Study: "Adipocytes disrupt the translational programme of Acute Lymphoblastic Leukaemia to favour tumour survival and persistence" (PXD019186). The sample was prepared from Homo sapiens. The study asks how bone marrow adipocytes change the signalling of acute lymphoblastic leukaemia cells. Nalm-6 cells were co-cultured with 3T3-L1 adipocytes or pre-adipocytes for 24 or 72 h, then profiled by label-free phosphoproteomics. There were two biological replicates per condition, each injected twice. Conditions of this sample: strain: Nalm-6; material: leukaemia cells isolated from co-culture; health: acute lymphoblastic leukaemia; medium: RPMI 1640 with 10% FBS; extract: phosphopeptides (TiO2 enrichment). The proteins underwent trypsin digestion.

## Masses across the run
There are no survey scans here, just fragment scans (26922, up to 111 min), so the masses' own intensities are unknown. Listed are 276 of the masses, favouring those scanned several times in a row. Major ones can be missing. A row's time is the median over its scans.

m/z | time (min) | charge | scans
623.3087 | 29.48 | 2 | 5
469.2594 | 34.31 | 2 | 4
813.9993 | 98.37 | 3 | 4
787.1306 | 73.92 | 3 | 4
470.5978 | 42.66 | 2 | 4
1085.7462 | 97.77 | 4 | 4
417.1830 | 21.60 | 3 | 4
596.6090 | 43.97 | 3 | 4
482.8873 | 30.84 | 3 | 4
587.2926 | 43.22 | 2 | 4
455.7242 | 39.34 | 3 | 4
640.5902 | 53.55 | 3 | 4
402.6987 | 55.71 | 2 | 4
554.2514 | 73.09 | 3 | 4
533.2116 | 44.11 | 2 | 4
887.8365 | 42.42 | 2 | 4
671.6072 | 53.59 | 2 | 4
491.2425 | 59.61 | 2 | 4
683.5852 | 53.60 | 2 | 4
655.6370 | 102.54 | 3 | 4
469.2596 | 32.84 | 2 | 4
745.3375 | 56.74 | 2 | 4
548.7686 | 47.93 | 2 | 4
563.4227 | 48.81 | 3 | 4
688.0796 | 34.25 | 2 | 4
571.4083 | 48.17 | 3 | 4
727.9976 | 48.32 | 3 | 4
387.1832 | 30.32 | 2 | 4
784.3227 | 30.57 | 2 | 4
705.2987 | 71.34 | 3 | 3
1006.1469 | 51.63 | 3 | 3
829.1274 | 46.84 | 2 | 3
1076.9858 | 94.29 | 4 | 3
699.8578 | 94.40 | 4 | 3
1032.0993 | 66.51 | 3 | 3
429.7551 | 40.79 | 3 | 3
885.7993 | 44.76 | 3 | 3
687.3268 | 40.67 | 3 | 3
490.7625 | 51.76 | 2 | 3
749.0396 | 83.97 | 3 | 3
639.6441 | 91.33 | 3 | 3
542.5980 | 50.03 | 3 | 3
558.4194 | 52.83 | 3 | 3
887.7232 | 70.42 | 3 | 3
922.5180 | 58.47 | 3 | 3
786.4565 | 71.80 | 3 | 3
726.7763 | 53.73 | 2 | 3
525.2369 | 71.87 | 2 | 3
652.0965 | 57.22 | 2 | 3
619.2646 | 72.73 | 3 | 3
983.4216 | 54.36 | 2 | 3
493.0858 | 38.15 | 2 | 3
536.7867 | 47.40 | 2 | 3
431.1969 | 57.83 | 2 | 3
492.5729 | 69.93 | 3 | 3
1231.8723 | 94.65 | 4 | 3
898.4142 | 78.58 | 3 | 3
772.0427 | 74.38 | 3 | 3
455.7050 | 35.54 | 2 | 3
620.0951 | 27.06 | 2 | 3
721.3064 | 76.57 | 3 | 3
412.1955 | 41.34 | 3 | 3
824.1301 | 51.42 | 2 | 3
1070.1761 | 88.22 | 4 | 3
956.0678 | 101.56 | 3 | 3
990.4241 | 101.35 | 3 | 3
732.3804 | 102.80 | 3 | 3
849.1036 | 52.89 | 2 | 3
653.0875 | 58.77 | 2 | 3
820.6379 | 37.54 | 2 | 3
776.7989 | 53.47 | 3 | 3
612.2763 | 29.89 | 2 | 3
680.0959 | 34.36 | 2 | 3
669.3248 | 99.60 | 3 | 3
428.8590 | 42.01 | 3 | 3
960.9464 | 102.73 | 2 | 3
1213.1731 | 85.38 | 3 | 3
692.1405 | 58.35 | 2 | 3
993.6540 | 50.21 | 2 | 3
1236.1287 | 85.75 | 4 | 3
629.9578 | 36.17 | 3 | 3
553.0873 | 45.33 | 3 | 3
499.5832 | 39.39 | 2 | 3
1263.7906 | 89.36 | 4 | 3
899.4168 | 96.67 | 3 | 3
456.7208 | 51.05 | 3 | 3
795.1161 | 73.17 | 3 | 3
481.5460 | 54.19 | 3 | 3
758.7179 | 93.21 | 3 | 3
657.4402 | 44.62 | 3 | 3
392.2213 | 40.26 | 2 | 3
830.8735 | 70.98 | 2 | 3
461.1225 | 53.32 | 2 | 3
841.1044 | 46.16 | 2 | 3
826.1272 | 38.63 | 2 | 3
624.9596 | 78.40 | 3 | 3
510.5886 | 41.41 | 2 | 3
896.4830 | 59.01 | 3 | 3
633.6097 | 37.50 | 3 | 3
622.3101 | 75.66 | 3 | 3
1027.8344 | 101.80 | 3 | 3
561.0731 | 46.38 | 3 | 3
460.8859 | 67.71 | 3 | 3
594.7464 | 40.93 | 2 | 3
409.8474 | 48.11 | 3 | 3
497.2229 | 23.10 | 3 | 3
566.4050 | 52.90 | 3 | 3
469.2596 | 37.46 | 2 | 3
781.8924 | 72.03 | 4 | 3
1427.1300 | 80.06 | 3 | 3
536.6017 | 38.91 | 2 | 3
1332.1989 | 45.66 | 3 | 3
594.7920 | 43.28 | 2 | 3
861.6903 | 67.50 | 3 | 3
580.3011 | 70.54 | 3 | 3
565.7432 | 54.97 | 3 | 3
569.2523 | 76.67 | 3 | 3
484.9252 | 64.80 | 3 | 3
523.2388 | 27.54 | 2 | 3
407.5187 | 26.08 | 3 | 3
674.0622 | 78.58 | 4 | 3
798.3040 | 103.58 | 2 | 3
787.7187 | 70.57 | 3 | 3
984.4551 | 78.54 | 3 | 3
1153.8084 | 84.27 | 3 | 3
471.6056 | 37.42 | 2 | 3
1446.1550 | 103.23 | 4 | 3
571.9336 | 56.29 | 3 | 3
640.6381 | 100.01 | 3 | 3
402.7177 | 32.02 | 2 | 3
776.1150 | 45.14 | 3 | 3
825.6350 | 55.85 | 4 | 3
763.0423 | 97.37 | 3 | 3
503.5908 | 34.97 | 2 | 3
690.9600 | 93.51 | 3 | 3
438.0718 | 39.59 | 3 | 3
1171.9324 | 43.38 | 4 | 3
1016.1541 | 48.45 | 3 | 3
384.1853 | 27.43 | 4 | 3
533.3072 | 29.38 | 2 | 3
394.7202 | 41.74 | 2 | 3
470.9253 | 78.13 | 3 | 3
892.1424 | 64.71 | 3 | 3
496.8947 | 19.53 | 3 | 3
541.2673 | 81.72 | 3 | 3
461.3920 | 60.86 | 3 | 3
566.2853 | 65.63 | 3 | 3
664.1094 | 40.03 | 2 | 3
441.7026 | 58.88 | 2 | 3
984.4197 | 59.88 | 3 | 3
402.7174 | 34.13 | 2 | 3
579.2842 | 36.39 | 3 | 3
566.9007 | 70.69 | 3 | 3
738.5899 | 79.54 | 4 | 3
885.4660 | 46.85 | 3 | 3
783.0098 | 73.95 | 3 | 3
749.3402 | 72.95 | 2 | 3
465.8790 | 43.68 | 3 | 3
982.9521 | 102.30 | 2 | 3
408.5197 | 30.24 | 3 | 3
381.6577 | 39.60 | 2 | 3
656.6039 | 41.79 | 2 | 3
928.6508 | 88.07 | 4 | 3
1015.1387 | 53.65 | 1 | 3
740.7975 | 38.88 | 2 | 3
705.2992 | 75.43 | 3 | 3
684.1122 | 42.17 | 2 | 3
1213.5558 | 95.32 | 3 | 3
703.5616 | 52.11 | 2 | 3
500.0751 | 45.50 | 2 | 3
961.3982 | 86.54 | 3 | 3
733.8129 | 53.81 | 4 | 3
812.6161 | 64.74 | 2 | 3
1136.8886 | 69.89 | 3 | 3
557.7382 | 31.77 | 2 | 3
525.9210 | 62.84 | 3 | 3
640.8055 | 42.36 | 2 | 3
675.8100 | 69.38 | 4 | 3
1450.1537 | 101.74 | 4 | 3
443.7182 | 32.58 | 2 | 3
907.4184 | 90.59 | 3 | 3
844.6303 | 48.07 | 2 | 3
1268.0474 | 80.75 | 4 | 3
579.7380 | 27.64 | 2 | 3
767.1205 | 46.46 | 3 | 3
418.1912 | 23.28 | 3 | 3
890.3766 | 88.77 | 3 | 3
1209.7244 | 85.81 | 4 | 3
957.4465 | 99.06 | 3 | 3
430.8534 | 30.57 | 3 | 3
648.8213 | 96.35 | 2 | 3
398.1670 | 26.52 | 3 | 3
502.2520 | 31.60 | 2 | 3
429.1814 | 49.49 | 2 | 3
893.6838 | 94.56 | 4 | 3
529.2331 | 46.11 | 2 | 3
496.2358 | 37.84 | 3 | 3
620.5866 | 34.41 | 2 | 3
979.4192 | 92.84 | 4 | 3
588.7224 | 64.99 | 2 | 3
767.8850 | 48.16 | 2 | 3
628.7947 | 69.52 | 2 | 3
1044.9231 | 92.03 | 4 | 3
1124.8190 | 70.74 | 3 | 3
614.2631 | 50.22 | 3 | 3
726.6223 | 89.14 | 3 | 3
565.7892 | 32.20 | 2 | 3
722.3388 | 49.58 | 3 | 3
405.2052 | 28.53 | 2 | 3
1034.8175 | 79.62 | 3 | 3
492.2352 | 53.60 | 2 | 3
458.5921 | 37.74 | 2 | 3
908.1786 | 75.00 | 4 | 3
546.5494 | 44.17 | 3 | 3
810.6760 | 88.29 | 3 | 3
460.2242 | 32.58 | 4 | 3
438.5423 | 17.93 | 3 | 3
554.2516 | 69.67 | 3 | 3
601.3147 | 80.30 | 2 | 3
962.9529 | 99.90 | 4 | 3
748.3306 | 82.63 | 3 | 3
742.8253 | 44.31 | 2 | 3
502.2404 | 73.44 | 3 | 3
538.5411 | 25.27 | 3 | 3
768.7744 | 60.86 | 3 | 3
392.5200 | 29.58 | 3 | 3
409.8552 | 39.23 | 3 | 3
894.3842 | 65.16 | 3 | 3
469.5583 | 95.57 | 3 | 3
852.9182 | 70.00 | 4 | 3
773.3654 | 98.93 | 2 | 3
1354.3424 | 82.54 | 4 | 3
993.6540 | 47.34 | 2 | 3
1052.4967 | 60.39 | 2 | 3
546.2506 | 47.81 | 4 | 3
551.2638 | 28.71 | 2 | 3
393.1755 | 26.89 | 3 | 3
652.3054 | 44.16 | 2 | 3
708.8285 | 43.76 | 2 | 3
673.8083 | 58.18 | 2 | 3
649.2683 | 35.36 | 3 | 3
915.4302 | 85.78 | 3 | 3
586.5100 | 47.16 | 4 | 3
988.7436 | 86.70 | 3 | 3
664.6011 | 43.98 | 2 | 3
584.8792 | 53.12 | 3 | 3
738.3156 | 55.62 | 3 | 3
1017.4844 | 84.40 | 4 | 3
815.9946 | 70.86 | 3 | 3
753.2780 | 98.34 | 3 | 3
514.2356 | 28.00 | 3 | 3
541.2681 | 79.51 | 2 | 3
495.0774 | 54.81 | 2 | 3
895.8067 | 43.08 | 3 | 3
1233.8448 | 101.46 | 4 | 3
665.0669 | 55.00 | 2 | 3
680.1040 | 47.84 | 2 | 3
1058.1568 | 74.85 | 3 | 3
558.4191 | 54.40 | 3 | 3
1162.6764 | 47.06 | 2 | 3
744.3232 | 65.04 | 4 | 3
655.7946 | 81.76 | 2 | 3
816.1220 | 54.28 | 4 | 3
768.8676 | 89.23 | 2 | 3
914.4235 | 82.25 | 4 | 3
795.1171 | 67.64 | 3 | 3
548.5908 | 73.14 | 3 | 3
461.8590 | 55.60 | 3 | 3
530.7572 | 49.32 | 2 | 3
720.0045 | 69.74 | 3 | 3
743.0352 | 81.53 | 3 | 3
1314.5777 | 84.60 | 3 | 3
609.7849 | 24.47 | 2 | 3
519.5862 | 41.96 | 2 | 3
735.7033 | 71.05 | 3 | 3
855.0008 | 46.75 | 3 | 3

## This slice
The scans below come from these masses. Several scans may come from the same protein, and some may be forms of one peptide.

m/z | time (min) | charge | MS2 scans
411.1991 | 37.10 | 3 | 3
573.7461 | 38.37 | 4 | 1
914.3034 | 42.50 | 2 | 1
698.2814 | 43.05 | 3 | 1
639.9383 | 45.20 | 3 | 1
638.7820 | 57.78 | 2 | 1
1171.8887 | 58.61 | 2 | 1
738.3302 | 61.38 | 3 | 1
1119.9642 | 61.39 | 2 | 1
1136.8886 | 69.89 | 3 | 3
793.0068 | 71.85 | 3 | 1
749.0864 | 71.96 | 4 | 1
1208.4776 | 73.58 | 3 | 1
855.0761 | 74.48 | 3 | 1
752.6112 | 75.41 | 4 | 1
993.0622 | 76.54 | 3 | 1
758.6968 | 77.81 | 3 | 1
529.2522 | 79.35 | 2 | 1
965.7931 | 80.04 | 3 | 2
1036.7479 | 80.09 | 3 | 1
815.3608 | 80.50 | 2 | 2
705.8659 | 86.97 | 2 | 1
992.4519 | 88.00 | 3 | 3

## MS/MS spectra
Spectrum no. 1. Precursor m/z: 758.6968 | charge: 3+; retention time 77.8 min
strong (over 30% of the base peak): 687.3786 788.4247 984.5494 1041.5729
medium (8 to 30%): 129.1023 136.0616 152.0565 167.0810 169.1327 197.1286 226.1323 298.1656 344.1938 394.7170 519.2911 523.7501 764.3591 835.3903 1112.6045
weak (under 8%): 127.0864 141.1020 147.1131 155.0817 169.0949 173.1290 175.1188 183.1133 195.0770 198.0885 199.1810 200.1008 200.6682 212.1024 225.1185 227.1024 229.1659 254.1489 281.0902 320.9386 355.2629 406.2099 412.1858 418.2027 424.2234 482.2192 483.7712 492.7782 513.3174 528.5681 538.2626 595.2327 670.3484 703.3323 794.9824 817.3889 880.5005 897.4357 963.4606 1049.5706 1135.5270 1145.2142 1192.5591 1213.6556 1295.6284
Peptide: LS(ph)PGSGGPEAQTAGPVTPASISGR
Match confidence: fairly high, 95%
Source protein: Pericentrin (PCNT, O95613)
Explained peaks:
ion	m/z
y1	175.1188
y5	519.2911
y7	687.3786
y7^2	344.1938
y8	788.4247
y8^2	394.7170
y10	984.5494
y10^2	492.7782
y11	1041.5729
y12	1112.6045
y13	1213.6556
b2	281.0902
y7-17	670.3484
y10-18^2	483.7712
b2-98	183.1133
b5-98	424.2234
b7-98	538.2626
b9-98	764.3591
b10-98	835.3903
b11-98	963.4606
b14-98	1192.5591
int(PG-28)	127.0864
int(PG)	155.0817
int(PV-28)	169.1327
int(PV)	197.1286
int(GGP)	212.1024
int(PE)	227.1024
int(GPV)	254.1489

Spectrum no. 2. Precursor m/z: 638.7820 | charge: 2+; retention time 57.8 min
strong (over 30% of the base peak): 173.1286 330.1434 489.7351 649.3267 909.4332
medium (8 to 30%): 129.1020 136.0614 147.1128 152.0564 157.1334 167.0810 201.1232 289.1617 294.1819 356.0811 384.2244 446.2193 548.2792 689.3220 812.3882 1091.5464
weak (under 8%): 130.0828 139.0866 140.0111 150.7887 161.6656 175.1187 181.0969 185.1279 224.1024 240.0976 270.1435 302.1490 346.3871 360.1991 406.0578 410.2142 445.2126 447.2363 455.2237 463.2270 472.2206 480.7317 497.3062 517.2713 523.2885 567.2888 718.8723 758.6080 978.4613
Peptide: SLS(ph)PYTTSANR
Match confidence: high, 99%
Source protein: Metastasis-associated protein MTA2 (MTA2, O94776)
Explained peaks:
ion	m/z
y1	175.1187
y2	289.1617
y3	360.1991
y5	548.2792
y6	649.3267
y7	812.3882
y8	909.4332
y8^2	455.2237
b2	201.1232
y8-18^2	446.2193
y9-98	978.4613
y9-98^2	489.7351
y10-98	1091.5464
b3-98	270.1435
a2	173.1286

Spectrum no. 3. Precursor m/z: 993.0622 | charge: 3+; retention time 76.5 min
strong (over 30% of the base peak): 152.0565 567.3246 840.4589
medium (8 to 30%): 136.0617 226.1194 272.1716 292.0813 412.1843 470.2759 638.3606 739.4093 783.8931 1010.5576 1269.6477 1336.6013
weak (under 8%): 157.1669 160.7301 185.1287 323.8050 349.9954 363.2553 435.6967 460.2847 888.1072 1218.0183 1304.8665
Peptide: MC(cam)Y(ph)QC(cam)ESEDEPQADGSGLTTAPPTPR
Match confidence: very low, 35%
Next best: MC(cam)YQC(cam)ES(ph)EDEPQADGSGLTTAPPTPR [very low, 35%]; MC(cam)YQC(cam)ESEDEPQADGS(ph)GLTTAPPTPR [very low, 15%]
Localization is not certain.
Source protein: Vezatin (VEZT, Q9HBM0)
Explained peaks for the leading candidate:
ion	m/z
y2	272.1716
y4	470.2759
y5	567.3246
y6	638.3606
y7	739.4093
y8	840.4589
y10	1010.5576
y13	1269.6477
b2	292.0813
int(PQ)	226.1194
int(PQAD)	412.1843

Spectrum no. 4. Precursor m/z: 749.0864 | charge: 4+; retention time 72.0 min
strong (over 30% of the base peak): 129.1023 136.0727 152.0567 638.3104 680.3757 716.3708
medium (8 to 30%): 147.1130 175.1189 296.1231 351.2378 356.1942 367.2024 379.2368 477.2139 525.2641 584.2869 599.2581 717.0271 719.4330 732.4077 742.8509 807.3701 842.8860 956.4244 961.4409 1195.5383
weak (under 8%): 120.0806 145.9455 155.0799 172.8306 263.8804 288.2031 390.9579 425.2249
Peptide: IS(ph)PVPSPESAYTAETTSPHPSHDGSSFK
Match confidence: fairly high, 85%
Next best: something else [very low, 15%]
Source protein: Protein DBF4 homolog A (DBF4, Q9UBU7)
Explained peaks:
ion	m/z
y1	147.1130
y5	525.2641
y9	961.4409
y11	1195.5383
y14^2	742.8509
y15^2	807.3701
y16^2	842.8860
b4	477.2139
y1-18	129.1023
b4-98	379.2368
b9-18	956.4244
imm F	120.0806

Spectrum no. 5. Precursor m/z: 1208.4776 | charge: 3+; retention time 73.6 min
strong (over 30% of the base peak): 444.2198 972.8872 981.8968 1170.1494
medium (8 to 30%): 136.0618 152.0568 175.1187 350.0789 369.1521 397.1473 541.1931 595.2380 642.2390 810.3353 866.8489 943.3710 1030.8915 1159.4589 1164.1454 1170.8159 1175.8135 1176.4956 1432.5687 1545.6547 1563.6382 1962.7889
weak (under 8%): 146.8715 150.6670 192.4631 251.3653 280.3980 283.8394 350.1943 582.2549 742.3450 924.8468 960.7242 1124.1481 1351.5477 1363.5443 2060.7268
Peptide: DSGHGSTSVDSEGFSIPDTGSHC(cam)SSEYAASS(ph)PGDR
Match confidence: medium, 80%
Next best: DSGHGSTSVDSEGFSIPDTGSHC(cam)SSEYAAS(ph)SPGDR [very low, 10%]
Localization is not certain.
Source protein: Mismatch repair endonuclease PMS2 (PMS2, P54278)
Explained peaks for the leading candidate:
ion	m/z
y1	175.1187
y4	444.2198
y17^2	924.8468
y19	2060.7268
y19^2	1030.8915
b4	397.1473
b6	541.1931
b7	642.2390
b10	943.3710
b12	1159.4589
b14	1363.5443
b16	1563.6382
y8-98	742.3450
y19-98	1962.7889
y19-98^2	981.8968
b9-18	810.3353
b15-18	1432.5687
b16-18	1545.6547
a4	369.1521
prec-98^3	1175.8135

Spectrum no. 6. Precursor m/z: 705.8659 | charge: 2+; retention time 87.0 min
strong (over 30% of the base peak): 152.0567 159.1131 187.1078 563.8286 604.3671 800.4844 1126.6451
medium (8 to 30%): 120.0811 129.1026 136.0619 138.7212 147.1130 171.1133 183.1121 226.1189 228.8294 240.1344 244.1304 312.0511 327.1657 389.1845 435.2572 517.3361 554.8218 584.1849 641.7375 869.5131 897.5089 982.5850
Peptide: SVGSLS(ph)PVSASVLK
Match confidence: fairly high, 95%
Source protein: Protein DBF4 homolog A (DBF4, Q9UBU7)
Explained peaks:
ion	m/z
y1	147.1130
y5	517.3361
y6	604.3671
y8	800.4844
b2	187.1078
b3	244.1304
y1-18	129.1026
y9-98	869.5131
y9-98^2	435.2572
y10-98	982.5850
y12-98	1126.6451
y12-98^2	563.8286
b3-18	226.1189
a2	159.1131

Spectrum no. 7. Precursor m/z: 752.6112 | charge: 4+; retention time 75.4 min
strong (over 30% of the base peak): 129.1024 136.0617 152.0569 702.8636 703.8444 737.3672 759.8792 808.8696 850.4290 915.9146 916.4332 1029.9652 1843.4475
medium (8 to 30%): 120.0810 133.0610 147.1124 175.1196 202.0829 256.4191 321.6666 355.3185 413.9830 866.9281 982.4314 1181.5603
Peptide: KAS(ph)PEAASTPRDPIDVDLDVSNTTTAQK
Match confidence: low, 60%
Next best: KASPEAAST(ph)PRDPIDVDLDVSNTTTAQK [very low, 15%]; KASPEAAS(ph)TPRDPIDVDLDVSNTTTAQK [very low, 10%]
Localization is not certain.
Source protein: a variant or close relative of Protein PML (PML, P29590)
Explained peaks for the leading candidate:
ion	m/z
y1	147.1124
y8	850.4290
y17^2	916.4332
b15^2	808.8696
b17^2	915.9146
b19^2	1029.9652
y1-18	129.1024
b15-98^2	759.8792
b17-98^2	866.9281
b23-98^2	1181.5603
int(SN)	202.0829

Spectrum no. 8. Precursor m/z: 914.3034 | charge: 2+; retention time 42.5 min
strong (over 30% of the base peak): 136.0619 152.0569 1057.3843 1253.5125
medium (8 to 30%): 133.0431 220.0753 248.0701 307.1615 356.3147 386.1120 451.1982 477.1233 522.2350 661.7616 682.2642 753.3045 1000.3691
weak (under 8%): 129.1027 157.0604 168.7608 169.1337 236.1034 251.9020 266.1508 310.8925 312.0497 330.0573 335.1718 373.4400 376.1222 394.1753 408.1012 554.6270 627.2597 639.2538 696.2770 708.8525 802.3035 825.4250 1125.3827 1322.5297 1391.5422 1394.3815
Peptide: C(cam)SC(cam)S(ph)PVGSC(cam)AC(cam)AGSC(cam)K
Match confidence: high, 99%
Source protein: Metallothionein-1X (MT1X, P80297)
Explained peaks:
ion	m/z
y3	394.1753
y4	451.1982
y5	522.2350
y6	682.2642
y7	753.3045
y9	1000.3691
y10	1057.3843
y12	1253.5125
y12^2	627.2597
b2	248.0701
b3	408.1012
y1-18	129.1027
y13-98	1322.5297
y13-98^2	661.7616
b4-98	477.1233
a1	133.0431
a2	220.0753

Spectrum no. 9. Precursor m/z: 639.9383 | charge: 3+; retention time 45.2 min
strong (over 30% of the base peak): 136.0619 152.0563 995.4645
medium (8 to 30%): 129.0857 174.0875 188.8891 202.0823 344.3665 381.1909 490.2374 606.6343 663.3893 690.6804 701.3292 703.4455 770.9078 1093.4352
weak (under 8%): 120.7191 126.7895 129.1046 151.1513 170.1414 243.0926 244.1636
Peptide: NSC(cam)NVLHPQS(ph)PNNSNR
Match confidence: fairly high, 90%
Source protein: Probable helicase senataxin (SETX, Q7Z333)
Explained peaks:
ion	m/z
y4	490.2374
y6	701.3292
y9	1093.4352
b2	202.0823
y9-98	995.4645
a2	174.0875

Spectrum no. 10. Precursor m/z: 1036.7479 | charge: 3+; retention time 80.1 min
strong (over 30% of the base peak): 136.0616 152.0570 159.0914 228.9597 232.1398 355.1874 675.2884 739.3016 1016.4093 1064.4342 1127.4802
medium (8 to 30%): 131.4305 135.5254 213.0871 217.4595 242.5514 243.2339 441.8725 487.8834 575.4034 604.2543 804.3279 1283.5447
Peptide: ENATGHVESMAWTTPDPTS(ph)PDEAC(cam)PDGR
Match confidence: medium, 70%
Next best: ENATGHVESMAWTTPDPT(ph)SPDEAC(cam)PDGR [very low, 10%]; ENATGHVESMAWTT(ph)PDPTSPDEAC(cam)PDGR [very low, 5%]; something else [very low, 15%]
Localization is not certain.
Source protein: BLOC-3 complex member HPS4 (HPS4, Q9NQG7)
Explained peaks for the leading candidate:
ion	m/z
y2	232.1398
y5	604.2543
y6	675.2884
y7	804.3279
y9	1016.4093
b11	1127.4802
y12-98	1283.5447
int(PD)	213.0871
imm W	159.0914

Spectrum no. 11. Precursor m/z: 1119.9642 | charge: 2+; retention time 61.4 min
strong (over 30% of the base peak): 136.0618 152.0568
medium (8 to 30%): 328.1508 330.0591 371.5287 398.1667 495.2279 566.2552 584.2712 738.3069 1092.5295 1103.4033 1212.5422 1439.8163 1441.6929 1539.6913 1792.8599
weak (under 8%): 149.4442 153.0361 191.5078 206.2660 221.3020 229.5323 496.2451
Peptide: EGAASPAPETPQPTS(ph)PETS(ph)PK
Match confidence: low, 40%
Next best: EGAASPAPETPQPTS(ph)PET(ph)SPK [very low, 10%]; something else [low, 50%]
Localization is not certain.
Source protein: Coiled-coil domain-containing protein 9 (CCDC9, Q9Y3X0), if the peptide is right
Explained peaks for the leading candidate:
ion	m/z
y6	738.3069
y9	1103.4033
b7	584.2712
b5-18	398.1667
b6-18	495.2279
b7-18	566.2552
int(PET)	328.1508

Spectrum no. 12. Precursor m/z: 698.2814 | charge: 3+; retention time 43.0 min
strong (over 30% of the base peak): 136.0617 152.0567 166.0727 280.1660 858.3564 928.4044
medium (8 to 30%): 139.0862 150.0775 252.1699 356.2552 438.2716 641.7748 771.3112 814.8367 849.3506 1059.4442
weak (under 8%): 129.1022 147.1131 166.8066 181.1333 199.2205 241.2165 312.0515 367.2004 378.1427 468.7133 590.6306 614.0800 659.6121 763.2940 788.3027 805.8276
Peptide: S(ph)PISSGSGGSHMSGTSSSSGMK
Match confidence: fairly high, 90%
Source protein: Mediator of RNA polymerase II transcription subunit 1 (MED1, Q15648)
Explained peaks:
ion	m/z
y1	147.1131
y10	928.4044
y11	1059.4442
y18^2	814.8367
y19^2	858.3564
b3	378.1427
y1-18	129.1022
y18-18^2	805.8276
y19-18^2	849.3506
b3-98	280.1660
b4-98	367.2004
b11-98^2	468.7133

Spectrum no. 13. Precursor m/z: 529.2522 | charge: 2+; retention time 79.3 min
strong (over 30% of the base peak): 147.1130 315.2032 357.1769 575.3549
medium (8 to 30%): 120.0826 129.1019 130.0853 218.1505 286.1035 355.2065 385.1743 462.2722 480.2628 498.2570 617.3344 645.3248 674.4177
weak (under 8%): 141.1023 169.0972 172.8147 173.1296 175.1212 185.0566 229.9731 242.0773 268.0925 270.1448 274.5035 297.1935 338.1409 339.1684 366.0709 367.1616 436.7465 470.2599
Peptide: S(ph)DTVLFPAK
Match confidence: fairly high, 90%
Next best: SDT(ph)VLFPAK [very low, 10%]
Localization is not certain.
Source protein: Protein DBF4 homolog A (DBF4, Q9UBU7)
Explained peaks for the leading candidate:
ion	m/z
y1	147.1130
y2	218.1505
y3	315.2032
y4	462.2722
y5	575.3549
y1-18	129.1019
y1-17	130.0853
y3-18	297.1935
y8-18^2	436.7465
b2-98	185.0566
b3-98	286.1035
b3-18	366.0709
b4-98	385.1743
b5-98	498.2570
b6-98	645.3248
prec-98^2	480.2628
int(PA-28)	141.1023
int(PA)	169.0972
imm F	120.0826

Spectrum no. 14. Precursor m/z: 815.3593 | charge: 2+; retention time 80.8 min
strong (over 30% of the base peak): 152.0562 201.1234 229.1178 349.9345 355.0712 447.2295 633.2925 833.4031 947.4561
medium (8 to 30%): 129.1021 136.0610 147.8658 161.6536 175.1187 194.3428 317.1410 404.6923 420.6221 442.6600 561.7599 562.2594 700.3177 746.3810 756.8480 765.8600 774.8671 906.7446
Peptide: DISS(ph)SLNSLADSNAR
Match confidence: low, 45%
Next best: DISSS(ph)LNSLADSNAR [very low, 35%]; DIS(ph)SSLNSLADSNAR [very low, 15%]
Localization is not certain.
Source protein: Metastasis-associated protein MTA2 (MTA2, O94776)
Explained peaks for the leading candidate:
ion	m/z
y1	175.1187
y4	447.2295
y5	562.2594
y6	633.2925
y7	746.3810
y8	833.4031
y9	947.4561
b2	229.1178
a2	201.1234

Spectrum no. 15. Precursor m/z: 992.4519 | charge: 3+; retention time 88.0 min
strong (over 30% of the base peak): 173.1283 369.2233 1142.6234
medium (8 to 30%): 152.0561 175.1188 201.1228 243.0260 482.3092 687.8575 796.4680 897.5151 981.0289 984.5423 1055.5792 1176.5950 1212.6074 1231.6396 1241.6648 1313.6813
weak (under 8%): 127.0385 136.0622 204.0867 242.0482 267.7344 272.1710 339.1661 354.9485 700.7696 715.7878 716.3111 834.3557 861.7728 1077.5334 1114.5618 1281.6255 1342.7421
Peptide: TVS(ph)S(ph)PPTSPRPGS(ph)AATVSASTSNIIPPR
Match confidence: low, 45%
Next best: TVSS(ph)PPT(ph)SPRPGS(ph)AATVSASTSNIIPPR [very low, 15%]; TVS(ph)S(ph)PPTS(ph)PRPGSAATVSASTSNIIPPR [very low, 10%]; something else [very low, 30%]
Localization is not certain.
Source protein: Signal recognition particle subunit SRP72 (SRP72, O76094), if the peptide is right
Explained peaks for the leading candidate:
ion	m/z
y1	175.1188
y2	272.1710
y3	369.2233
y4	482.3092
y7	796.4680
y8	897.5151
y9	984.5423
y10	1055.5792
y11	1142.6234
y12	1241.6648
y13	1342.7421
b2	201.1228
y20-98^2	981.0289
y24-17^2	1212.6074
a2	173.1283

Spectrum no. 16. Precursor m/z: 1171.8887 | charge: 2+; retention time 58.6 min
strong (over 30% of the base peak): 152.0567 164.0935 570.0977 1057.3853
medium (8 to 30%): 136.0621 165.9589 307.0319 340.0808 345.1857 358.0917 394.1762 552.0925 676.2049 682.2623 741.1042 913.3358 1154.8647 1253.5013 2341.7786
Against scan 8, this peptide measures about 515.17 Da heavier. The peaks in common include that scan's y3, y6, y10 and y12.
Peptide: (ac)-M(ox)DPNC(cam)SC(cam)S(ph)PVGSC(cam)AC(cam)AGSC(cam)K
Match confidence: medium, 75%
Next best: (ac)-M(ox)DPNC(cam)S(ph)C(cam)SPVGSC(cam)AC(cam)AGSC(cam)K [very low, 15%]
Localization is not certain.
Source protein: Metallothionein-1X (MT1X, P80297)
Explained peaks for the leading candidate:
ion	m/z
y3	394.1762
y6	682.2623
y8	913.3358
y10	1057.3853
y12	1253.5013
b5	676.2049

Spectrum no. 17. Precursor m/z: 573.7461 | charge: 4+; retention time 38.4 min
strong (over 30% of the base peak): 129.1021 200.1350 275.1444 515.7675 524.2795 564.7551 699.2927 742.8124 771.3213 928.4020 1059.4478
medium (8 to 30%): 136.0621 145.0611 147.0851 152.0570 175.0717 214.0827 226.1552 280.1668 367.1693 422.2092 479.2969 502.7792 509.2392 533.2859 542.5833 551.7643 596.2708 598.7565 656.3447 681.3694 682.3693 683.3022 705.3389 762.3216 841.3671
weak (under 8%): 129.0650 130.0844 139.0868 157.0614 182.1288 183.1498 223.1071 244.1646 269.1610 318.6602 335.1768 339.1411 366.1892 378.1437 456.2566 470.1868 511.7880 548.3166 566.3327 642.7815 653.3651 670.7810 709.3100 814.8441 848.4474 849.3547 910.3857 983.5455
Against scan 12, the neutral mass is about 199.13 Da heavier. The peaks in common include scan 12's y10, y11 and y18^2.
Peptide: AKS(ph)PISSGSGGSHMSGTSSSSGMK
Match confidence: fairly high, 95%
Source protein: Mediator of RNA polymerase II transcription subunit 1 (MED1, Q15648)
Explained peaks:
ion	m/z
y3	335.1768
y4	422.2092
y5	509.2392
y6	596.2708
y7	683.3022
y9	841.3671
y10	928.4020
y11	1059.4478
y12^2	598.7565
y14^2	670.7810
y15^2	699.2927
y16^2	742.8124
y17^2	771.3213
y18^2	814.8441
y1-18	129.1021
y1-17	130.0844
y10-18	910.3857
y17-18^2	762.3216
y19-18^2	849.3547
b2-18	182.1288
b3-98	269.1610
b5-98	479.2969
b6-98	566.3327
b7-98	653.3651
b7-18^2	367.1693
a3	339.1411
int(SG)	145.0611
int(SS-18)	157.0614
int(SS)	175.0717
int(S(ph)PI)	378.1437

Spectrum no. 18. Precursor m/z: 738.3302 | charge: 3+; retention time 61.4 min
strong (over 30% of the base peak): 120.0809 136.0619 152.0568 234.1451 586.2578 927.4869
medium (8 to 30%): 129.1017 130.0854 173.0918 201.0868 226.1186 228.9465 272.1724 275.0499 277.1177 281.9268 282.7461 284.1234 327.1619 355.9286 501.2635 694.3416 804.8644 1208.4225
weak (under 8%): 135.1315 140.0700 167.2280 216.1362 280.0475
Peptide: EAFEQPQTSST(ph)PPRDLDSK
Match confidence: very low, 25%
Next best: EAFEQPQTS(ph)STPPRDLDSK [very low, 15%]; EAFEQPQTSS(ph)TPPRDLDSK [very low, 10%]; EAFEQPQT(ph)SSTPPRDLDSK [very low, 5%]; something else [low, 45%]
Localization is not certain.
Source protein: Dual specificity mitogen-activated protein kinase kinase 6 (MAP2K6, P52564), if the peptide is right
Explained peaks for the leading candidate:
ion	m/z
y2	234.1451
y8	927.4869
y14^2	804.8644
b2	201.0868
y1-18	129.1017
y1-17	130.0854
y2-18	216.1362
a2	173.0918
imm F	120.0809

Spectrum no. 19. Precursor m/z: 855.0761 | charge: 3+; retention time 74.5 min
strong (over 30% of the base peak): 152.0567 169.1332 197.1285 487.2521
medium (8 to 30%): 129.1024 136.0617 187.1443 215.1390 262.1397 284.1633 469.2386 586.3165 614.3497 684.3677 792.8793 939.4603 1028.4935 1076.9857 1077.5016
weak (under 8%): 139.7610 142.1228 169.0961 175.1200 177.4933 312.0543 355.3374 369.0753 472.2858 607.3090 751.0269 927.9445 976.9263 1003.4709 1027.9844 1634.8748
Peptide: LTPVSLSNS(ph)PIKGADC(cam)QEVPQDK
Match confidence: medium, 70%
Next best: LTPVSLS(ph)NSPIKGADC(cam)QEVPQDK [very low, 20%]
Localization is not certain.
Source protein: Transcriptional regulator ATRX (ATRX, P46100)
Explained peaks for the leading candidate:
ion	m/z
y2	262.1397
y4	487.2521
y5	586.3165
y14^2	792.8793
y17^2	976.9263
y19^2	1076.9857
b2	215.1390
y1-18	129.1024
y4-18	469.2386
y17-98^2	927.9445
y19-98^2	1027.9844
b2-18	197.1285
a2	187.1443
int(PVS)	284.1633
y19-98^2 13C	1028.4935

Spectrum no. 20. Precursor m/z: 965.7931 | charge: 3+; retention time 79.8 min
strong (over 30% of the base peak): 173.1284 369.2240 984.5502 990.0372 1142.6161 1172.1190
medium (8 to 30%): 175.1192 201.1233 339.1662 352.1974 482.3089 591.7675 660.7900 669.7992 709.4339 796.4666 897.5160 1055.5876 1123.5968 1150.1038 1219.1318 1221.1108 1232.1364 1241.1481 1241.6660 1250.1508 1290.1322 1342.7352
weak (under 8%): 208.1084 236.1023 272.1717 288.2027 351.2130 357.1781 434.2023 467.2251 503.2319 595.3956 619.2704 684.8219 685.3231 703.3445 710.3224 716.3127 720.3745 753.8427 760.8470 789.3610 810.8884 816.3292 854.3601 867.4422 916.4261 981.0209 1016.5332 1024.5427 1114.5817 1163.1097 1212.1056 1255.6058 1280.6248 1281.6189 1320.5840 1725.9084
Peptide: TVSS(ph)PPTS(ph)PRPGSAATVSASTSNIIPPR
Match confidence: fairly high, 85%
Next best: TVS(ph)SPPTS(ph)PRPGSAATVSASTSNIIPPR [very low, 10%]
Localization is not certain.
Source protein: Signal recognition particle subunit SRP72 (SRP72, O76094)
Explained peaks for the leading candidate:
ion	m/z
y1	175.1192
y2	272.1717
y3	369.2240
y4	482.3089
y5	595.3956
y6	709.4339
y7	796.4666
y8	897.5160
y9	984.5502
y10	1055.5876
y11	1142.6161
y13	1342.7352
y18	1725.9084
y20^2	990.0372
y24^2	1221.1108
b2	201.1233
y3-18	351.2130
y3-17	352.1974
y21-98^2	1024.5427
y23-98^2	1123.5968
y24-98^2	1172.1190
y24-18^2	1212.1056
b4-98	357.1781
a2	173.1284
int(PPTS(ph)PR)	716.3127

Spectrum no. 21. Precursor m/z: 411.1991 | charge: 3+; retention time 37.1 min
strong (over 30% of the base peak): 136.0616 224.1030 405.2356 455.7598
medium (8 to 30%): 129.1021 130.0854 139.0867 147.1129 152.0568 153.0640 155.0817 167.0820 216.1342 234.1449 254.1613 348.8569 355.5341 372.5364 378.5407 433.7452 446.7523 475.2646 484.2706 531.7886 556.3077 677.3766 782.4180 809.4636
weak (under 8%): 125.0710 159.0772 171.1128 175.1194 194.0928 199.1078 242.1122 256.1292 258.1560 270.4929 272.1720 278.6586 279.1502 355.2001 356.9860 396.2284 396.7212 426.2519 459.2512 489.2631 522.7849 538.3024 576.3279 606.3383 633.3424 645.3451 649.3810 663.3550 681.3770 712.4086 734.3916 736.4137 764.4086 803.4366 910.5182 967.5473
Peptide: S(ph)PGTPRPPGASK
Match confidence: high, 99%
Source protein: Coiled-coil domain-containing protein 9 (CCDC9, Q9Y3X0)
Explained peaks:
ion	m/z
y1	147.1129
y2	234.1449
y6	556.3077
y6^2	278.6586
y7	712.4086
y8	809.4636
y8^2	405.2356
y9	910.5182
y9^2	455.7598
y10^2	484.2706
y11^3	355.5341
y1-18	129.1021
y1-17	130.0854
y2-18	216.1342
y6-18	538.3024
y8-18^2	396.2284
y8-17^2	396.7212
y9-18^2	446.7523
y10-18^2	475.2646
b2-98	167.0820
b3-98	224.1030
prec-98^3	378.5407
int(PG)	155.0817
int(GT)	159.0772
int(TP-28)	171.1128
int(TP)	199.1078
int(PR)	254.1613
int(PGT)	256.1292
int(PRPPGA)	576.3279
int(PGTPRP)	606.3383

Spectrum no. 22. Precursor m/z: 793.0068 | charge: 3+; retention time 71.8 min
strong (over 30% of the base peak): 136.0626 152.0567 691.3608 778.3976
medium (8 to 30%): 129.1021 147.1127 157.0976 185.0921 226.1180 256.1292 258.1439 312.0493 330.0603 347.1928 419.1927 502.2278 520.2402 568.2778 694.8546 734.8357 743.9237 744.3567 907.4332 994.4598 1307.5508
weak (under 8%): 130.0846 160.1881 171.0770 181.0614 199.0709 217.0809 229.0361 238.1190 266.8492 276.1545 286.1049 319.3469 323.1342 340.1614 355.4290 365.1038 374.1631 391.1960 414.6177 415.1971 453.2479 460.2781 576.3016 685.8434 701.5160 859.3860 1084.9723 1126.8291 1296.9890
Peptide: SPAYTPQNLDS(ph)ESESGSSIAEK
Match confidence: fairly high, 95%
Source protein: Mediator of RNA polymerase II transcription subunit 1 (MED1, Q15648)
Explained peaks:
ion	m/z
y1	147.1127
y2	276.1545
y3	347.1928
y4	460.2781
y7	691.3608
y8	778.3976
y9	907.4332
y10	994.4598
b2	185.0921
b3	256.1292
b4	419.1927
b5	520.2402
b8	859.3860
y1-18	129.1021
y1-17	130.0846
y2-18	258.1439
y13-98	1307.5508
b3-18	238.1190
b5-18	502.2278
a2	157.0976
a4	391.1960
int(PQN)	340.1614
int(PQNL)	453.2479

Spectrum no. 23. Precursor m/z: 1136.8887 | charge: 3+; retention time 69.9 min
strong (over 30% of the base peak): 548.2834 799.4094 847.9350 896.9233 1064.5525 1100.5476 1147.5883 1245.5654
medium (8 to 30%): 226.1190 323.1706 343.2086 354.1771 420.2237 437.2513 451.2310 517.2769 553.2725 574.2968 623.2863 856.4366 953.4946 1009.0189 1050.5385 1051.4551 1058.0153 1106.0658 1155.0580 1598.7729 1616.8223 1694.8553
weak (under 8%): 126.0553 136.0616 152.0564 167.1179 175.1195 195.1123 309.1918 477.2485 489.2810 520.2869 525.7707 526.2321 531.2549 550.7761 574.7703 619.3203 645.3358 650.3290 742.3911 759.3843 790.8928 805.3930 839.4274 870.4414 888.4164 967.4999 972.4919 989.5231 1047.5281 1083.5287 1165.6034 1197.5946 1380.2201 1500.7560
Peptide: APQQQPPPQQPPPPQPPPQQPPPPPSYS(ph)PAR
Match confidence: medium, 80%
Next best: APQQQPPPQQPPPPQPPPQQPPPPPS(ph)YSPAR [very low, 15%]
Localization is not certain.
Source protein: Heterogeneous nuclear ribonucleoprotein U-like protein 1 (HNRNPUL1, Q9BUJ2)
Explained peaks for the leading candidate:
ion	m/z
y1	175.1195
y3	343.2086
y9	1051.4551
y9^2	526.2321
y10^2	574.7703
y11	1245.5654
y11^2	623.2863
y16^2	896.9233
y19^2	1058.0153
y21^2	1155.0580
b5	553.2725
b6	650.3290
b9	972.4919
b10	1100.5476
b11	1197.5946
b15	1616.8223
y7-98	759.3843
y8-98	856.4366
y9-98	953.4946
y9-98^2	477.2485
y10-98	1050.5385
y10-98^2	525.7707
y11-98	1147.5883
y11-98^2	574.2968
y14-98	1500.7560
y15-98^2	799.4094
y16-98	1694.8553
y16-98^2	847.9350
y16-17^2	888.4164
y19-98^2	1009.0189
y21-98^2	1106.0658
b10-17	1083.5287
int(PP-28)	167.1179
int(PP)	195.1123
int(PQ)	226.1190
int(QPP)	323.1706
int(PQQ)	354.1771
int(QPPP)	420.2237
int(QQPP)	451.2310
int(PPPPQ)	517.2769
int(PPPQQ)	548.2834
int(PPPQQP)	645.3358

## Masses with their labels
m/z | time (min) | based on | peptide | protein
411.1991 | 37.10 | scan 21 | S(ph)PGTPRPPGASK | CCDC9
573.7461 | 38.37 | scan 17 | AKS(ph)PISSGSGGSHMSGTSSSSGMK | MED1
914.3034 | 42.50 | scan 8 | C(cam)SC(cam)S(ph)PVGSC(cam)AC(cam)AGSC(cam)K | MT1X
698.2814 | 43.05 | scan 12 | S(ph)PISSGSGGSHMSGTSSSSGMK | MED1
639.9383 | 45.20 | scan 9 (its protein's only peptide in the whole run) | NSC(cam)NVLHPQS(ph)PNNSNR | SETX (rests on one peptide)
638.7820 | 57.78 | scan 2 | SLS(ph)PYTTSANR | MTA2
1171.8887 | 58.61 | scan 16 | (ac)-M(ox)DPNC(cam)SC(cam)S(ph)PVGSC(cam)AC(cam)AGSC(cam)K (site uncertain) | MT1X
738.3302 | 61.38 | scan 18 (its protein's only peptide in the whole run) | EAFEQPQTSST(ph)PPRDLDSK (only a guess) | MAP2K6, if the peptide is right (rests on one peptide)
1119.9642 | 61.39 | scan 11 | EGAASPAPETPQPTS(ph)PETS(ph)PK (only a guess) | CCDC9, if the peptide is right
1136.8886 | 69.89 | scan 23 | APQQQPPPQQPPPPQPPPQQPPPPPSYS(ph)PAR (site uncertain) | HNRNPUL1
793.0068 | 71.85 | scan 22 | SPAYTPQNLDS(ph)ESESGSSIAEK | MED1
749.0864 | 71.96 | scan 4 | IS(ph)PVPSPESAYTAETTSPHPSHDGSSFK | DBF4
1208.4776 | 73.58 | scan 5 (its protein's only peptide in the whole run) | DSGHGSTSVDSEGFSIPDTGSHC(cam)SSEYAASS(ph)PGDR (site uncertain) | PMS2 (rests on one peptide)
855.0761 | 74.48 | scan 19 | LTPVSLSNS(ph)PIKGADC(cam)QEVPQDK (site uncertain) | ATRX
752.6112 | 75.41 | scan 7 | KAS(ph)PEAASTPRDPIDVDLDVSNTTTAQK (site uncertain) | a variant or close relative of PML
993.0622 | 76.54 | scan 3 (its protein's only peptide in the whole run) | MC(cam)Y(ph)QC(cam)ESEDEPQADGSGLTTAPPTPR (site uncertain) | VEZT (rests on one peptide)
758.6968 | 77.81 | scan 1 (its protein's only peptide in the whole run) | LS(ph)PGSGGPEAQTAGPVTPASISGR | PCNT (rests on one peptide)
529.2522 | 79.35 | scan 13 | S(ph)DTVLFPAK (site uncertain) | DBF4
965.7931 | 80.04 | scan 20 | TVSS(ph)PPTS(ph)PRPGSAATVSASTSNIIPPR (site uncertain) | SRP72
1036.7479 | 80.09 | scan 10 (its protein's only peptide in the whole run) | ENATGHVESMAWTTPDPTS(ph)PDEAC(cam)PDGR (site uncertain) | HPS4 (rests on one peptide)
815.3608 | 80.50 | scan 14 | DISS(ph)SLNSLADSNAR (site uncertain) | MTA2
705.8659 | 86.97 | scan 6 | SVGSLS(ph)PVSASVLK | DBF4
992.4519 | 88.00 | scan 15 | TVS(ph)S(ph)PPTSPRPGS(ph)AATVSASTSNIIPPR (only a guess) | SRP72, if the peptide is right

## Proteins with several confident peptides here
- Scans 2 and 14: 2 peptides of Metastasis-associated protein MTA2 (MTA2, O94776). These scans cover residues 50-64 and 433-443 of its 668 residues.
- Scans 4, 6 and 13: 3 peptides of Protein DBF4 homolog A (DBF4, Q9UBU7). These scans cover residues 102-129, 354-367 and 508-516 of its 674 residues.
- Scans 8 and 16: 2 peptides of Metallothionein-1X (MT1X, P80297). These scans cover residues 1-20 of its 61 residues.
- Scans 12, 17 and 22: 3 peptides of Mediator of RNA polymerase II transcription subunit 1 (MED1, Q15648). These scans cover residues 1221-1244 and 1453-1474 of its 1581 residues.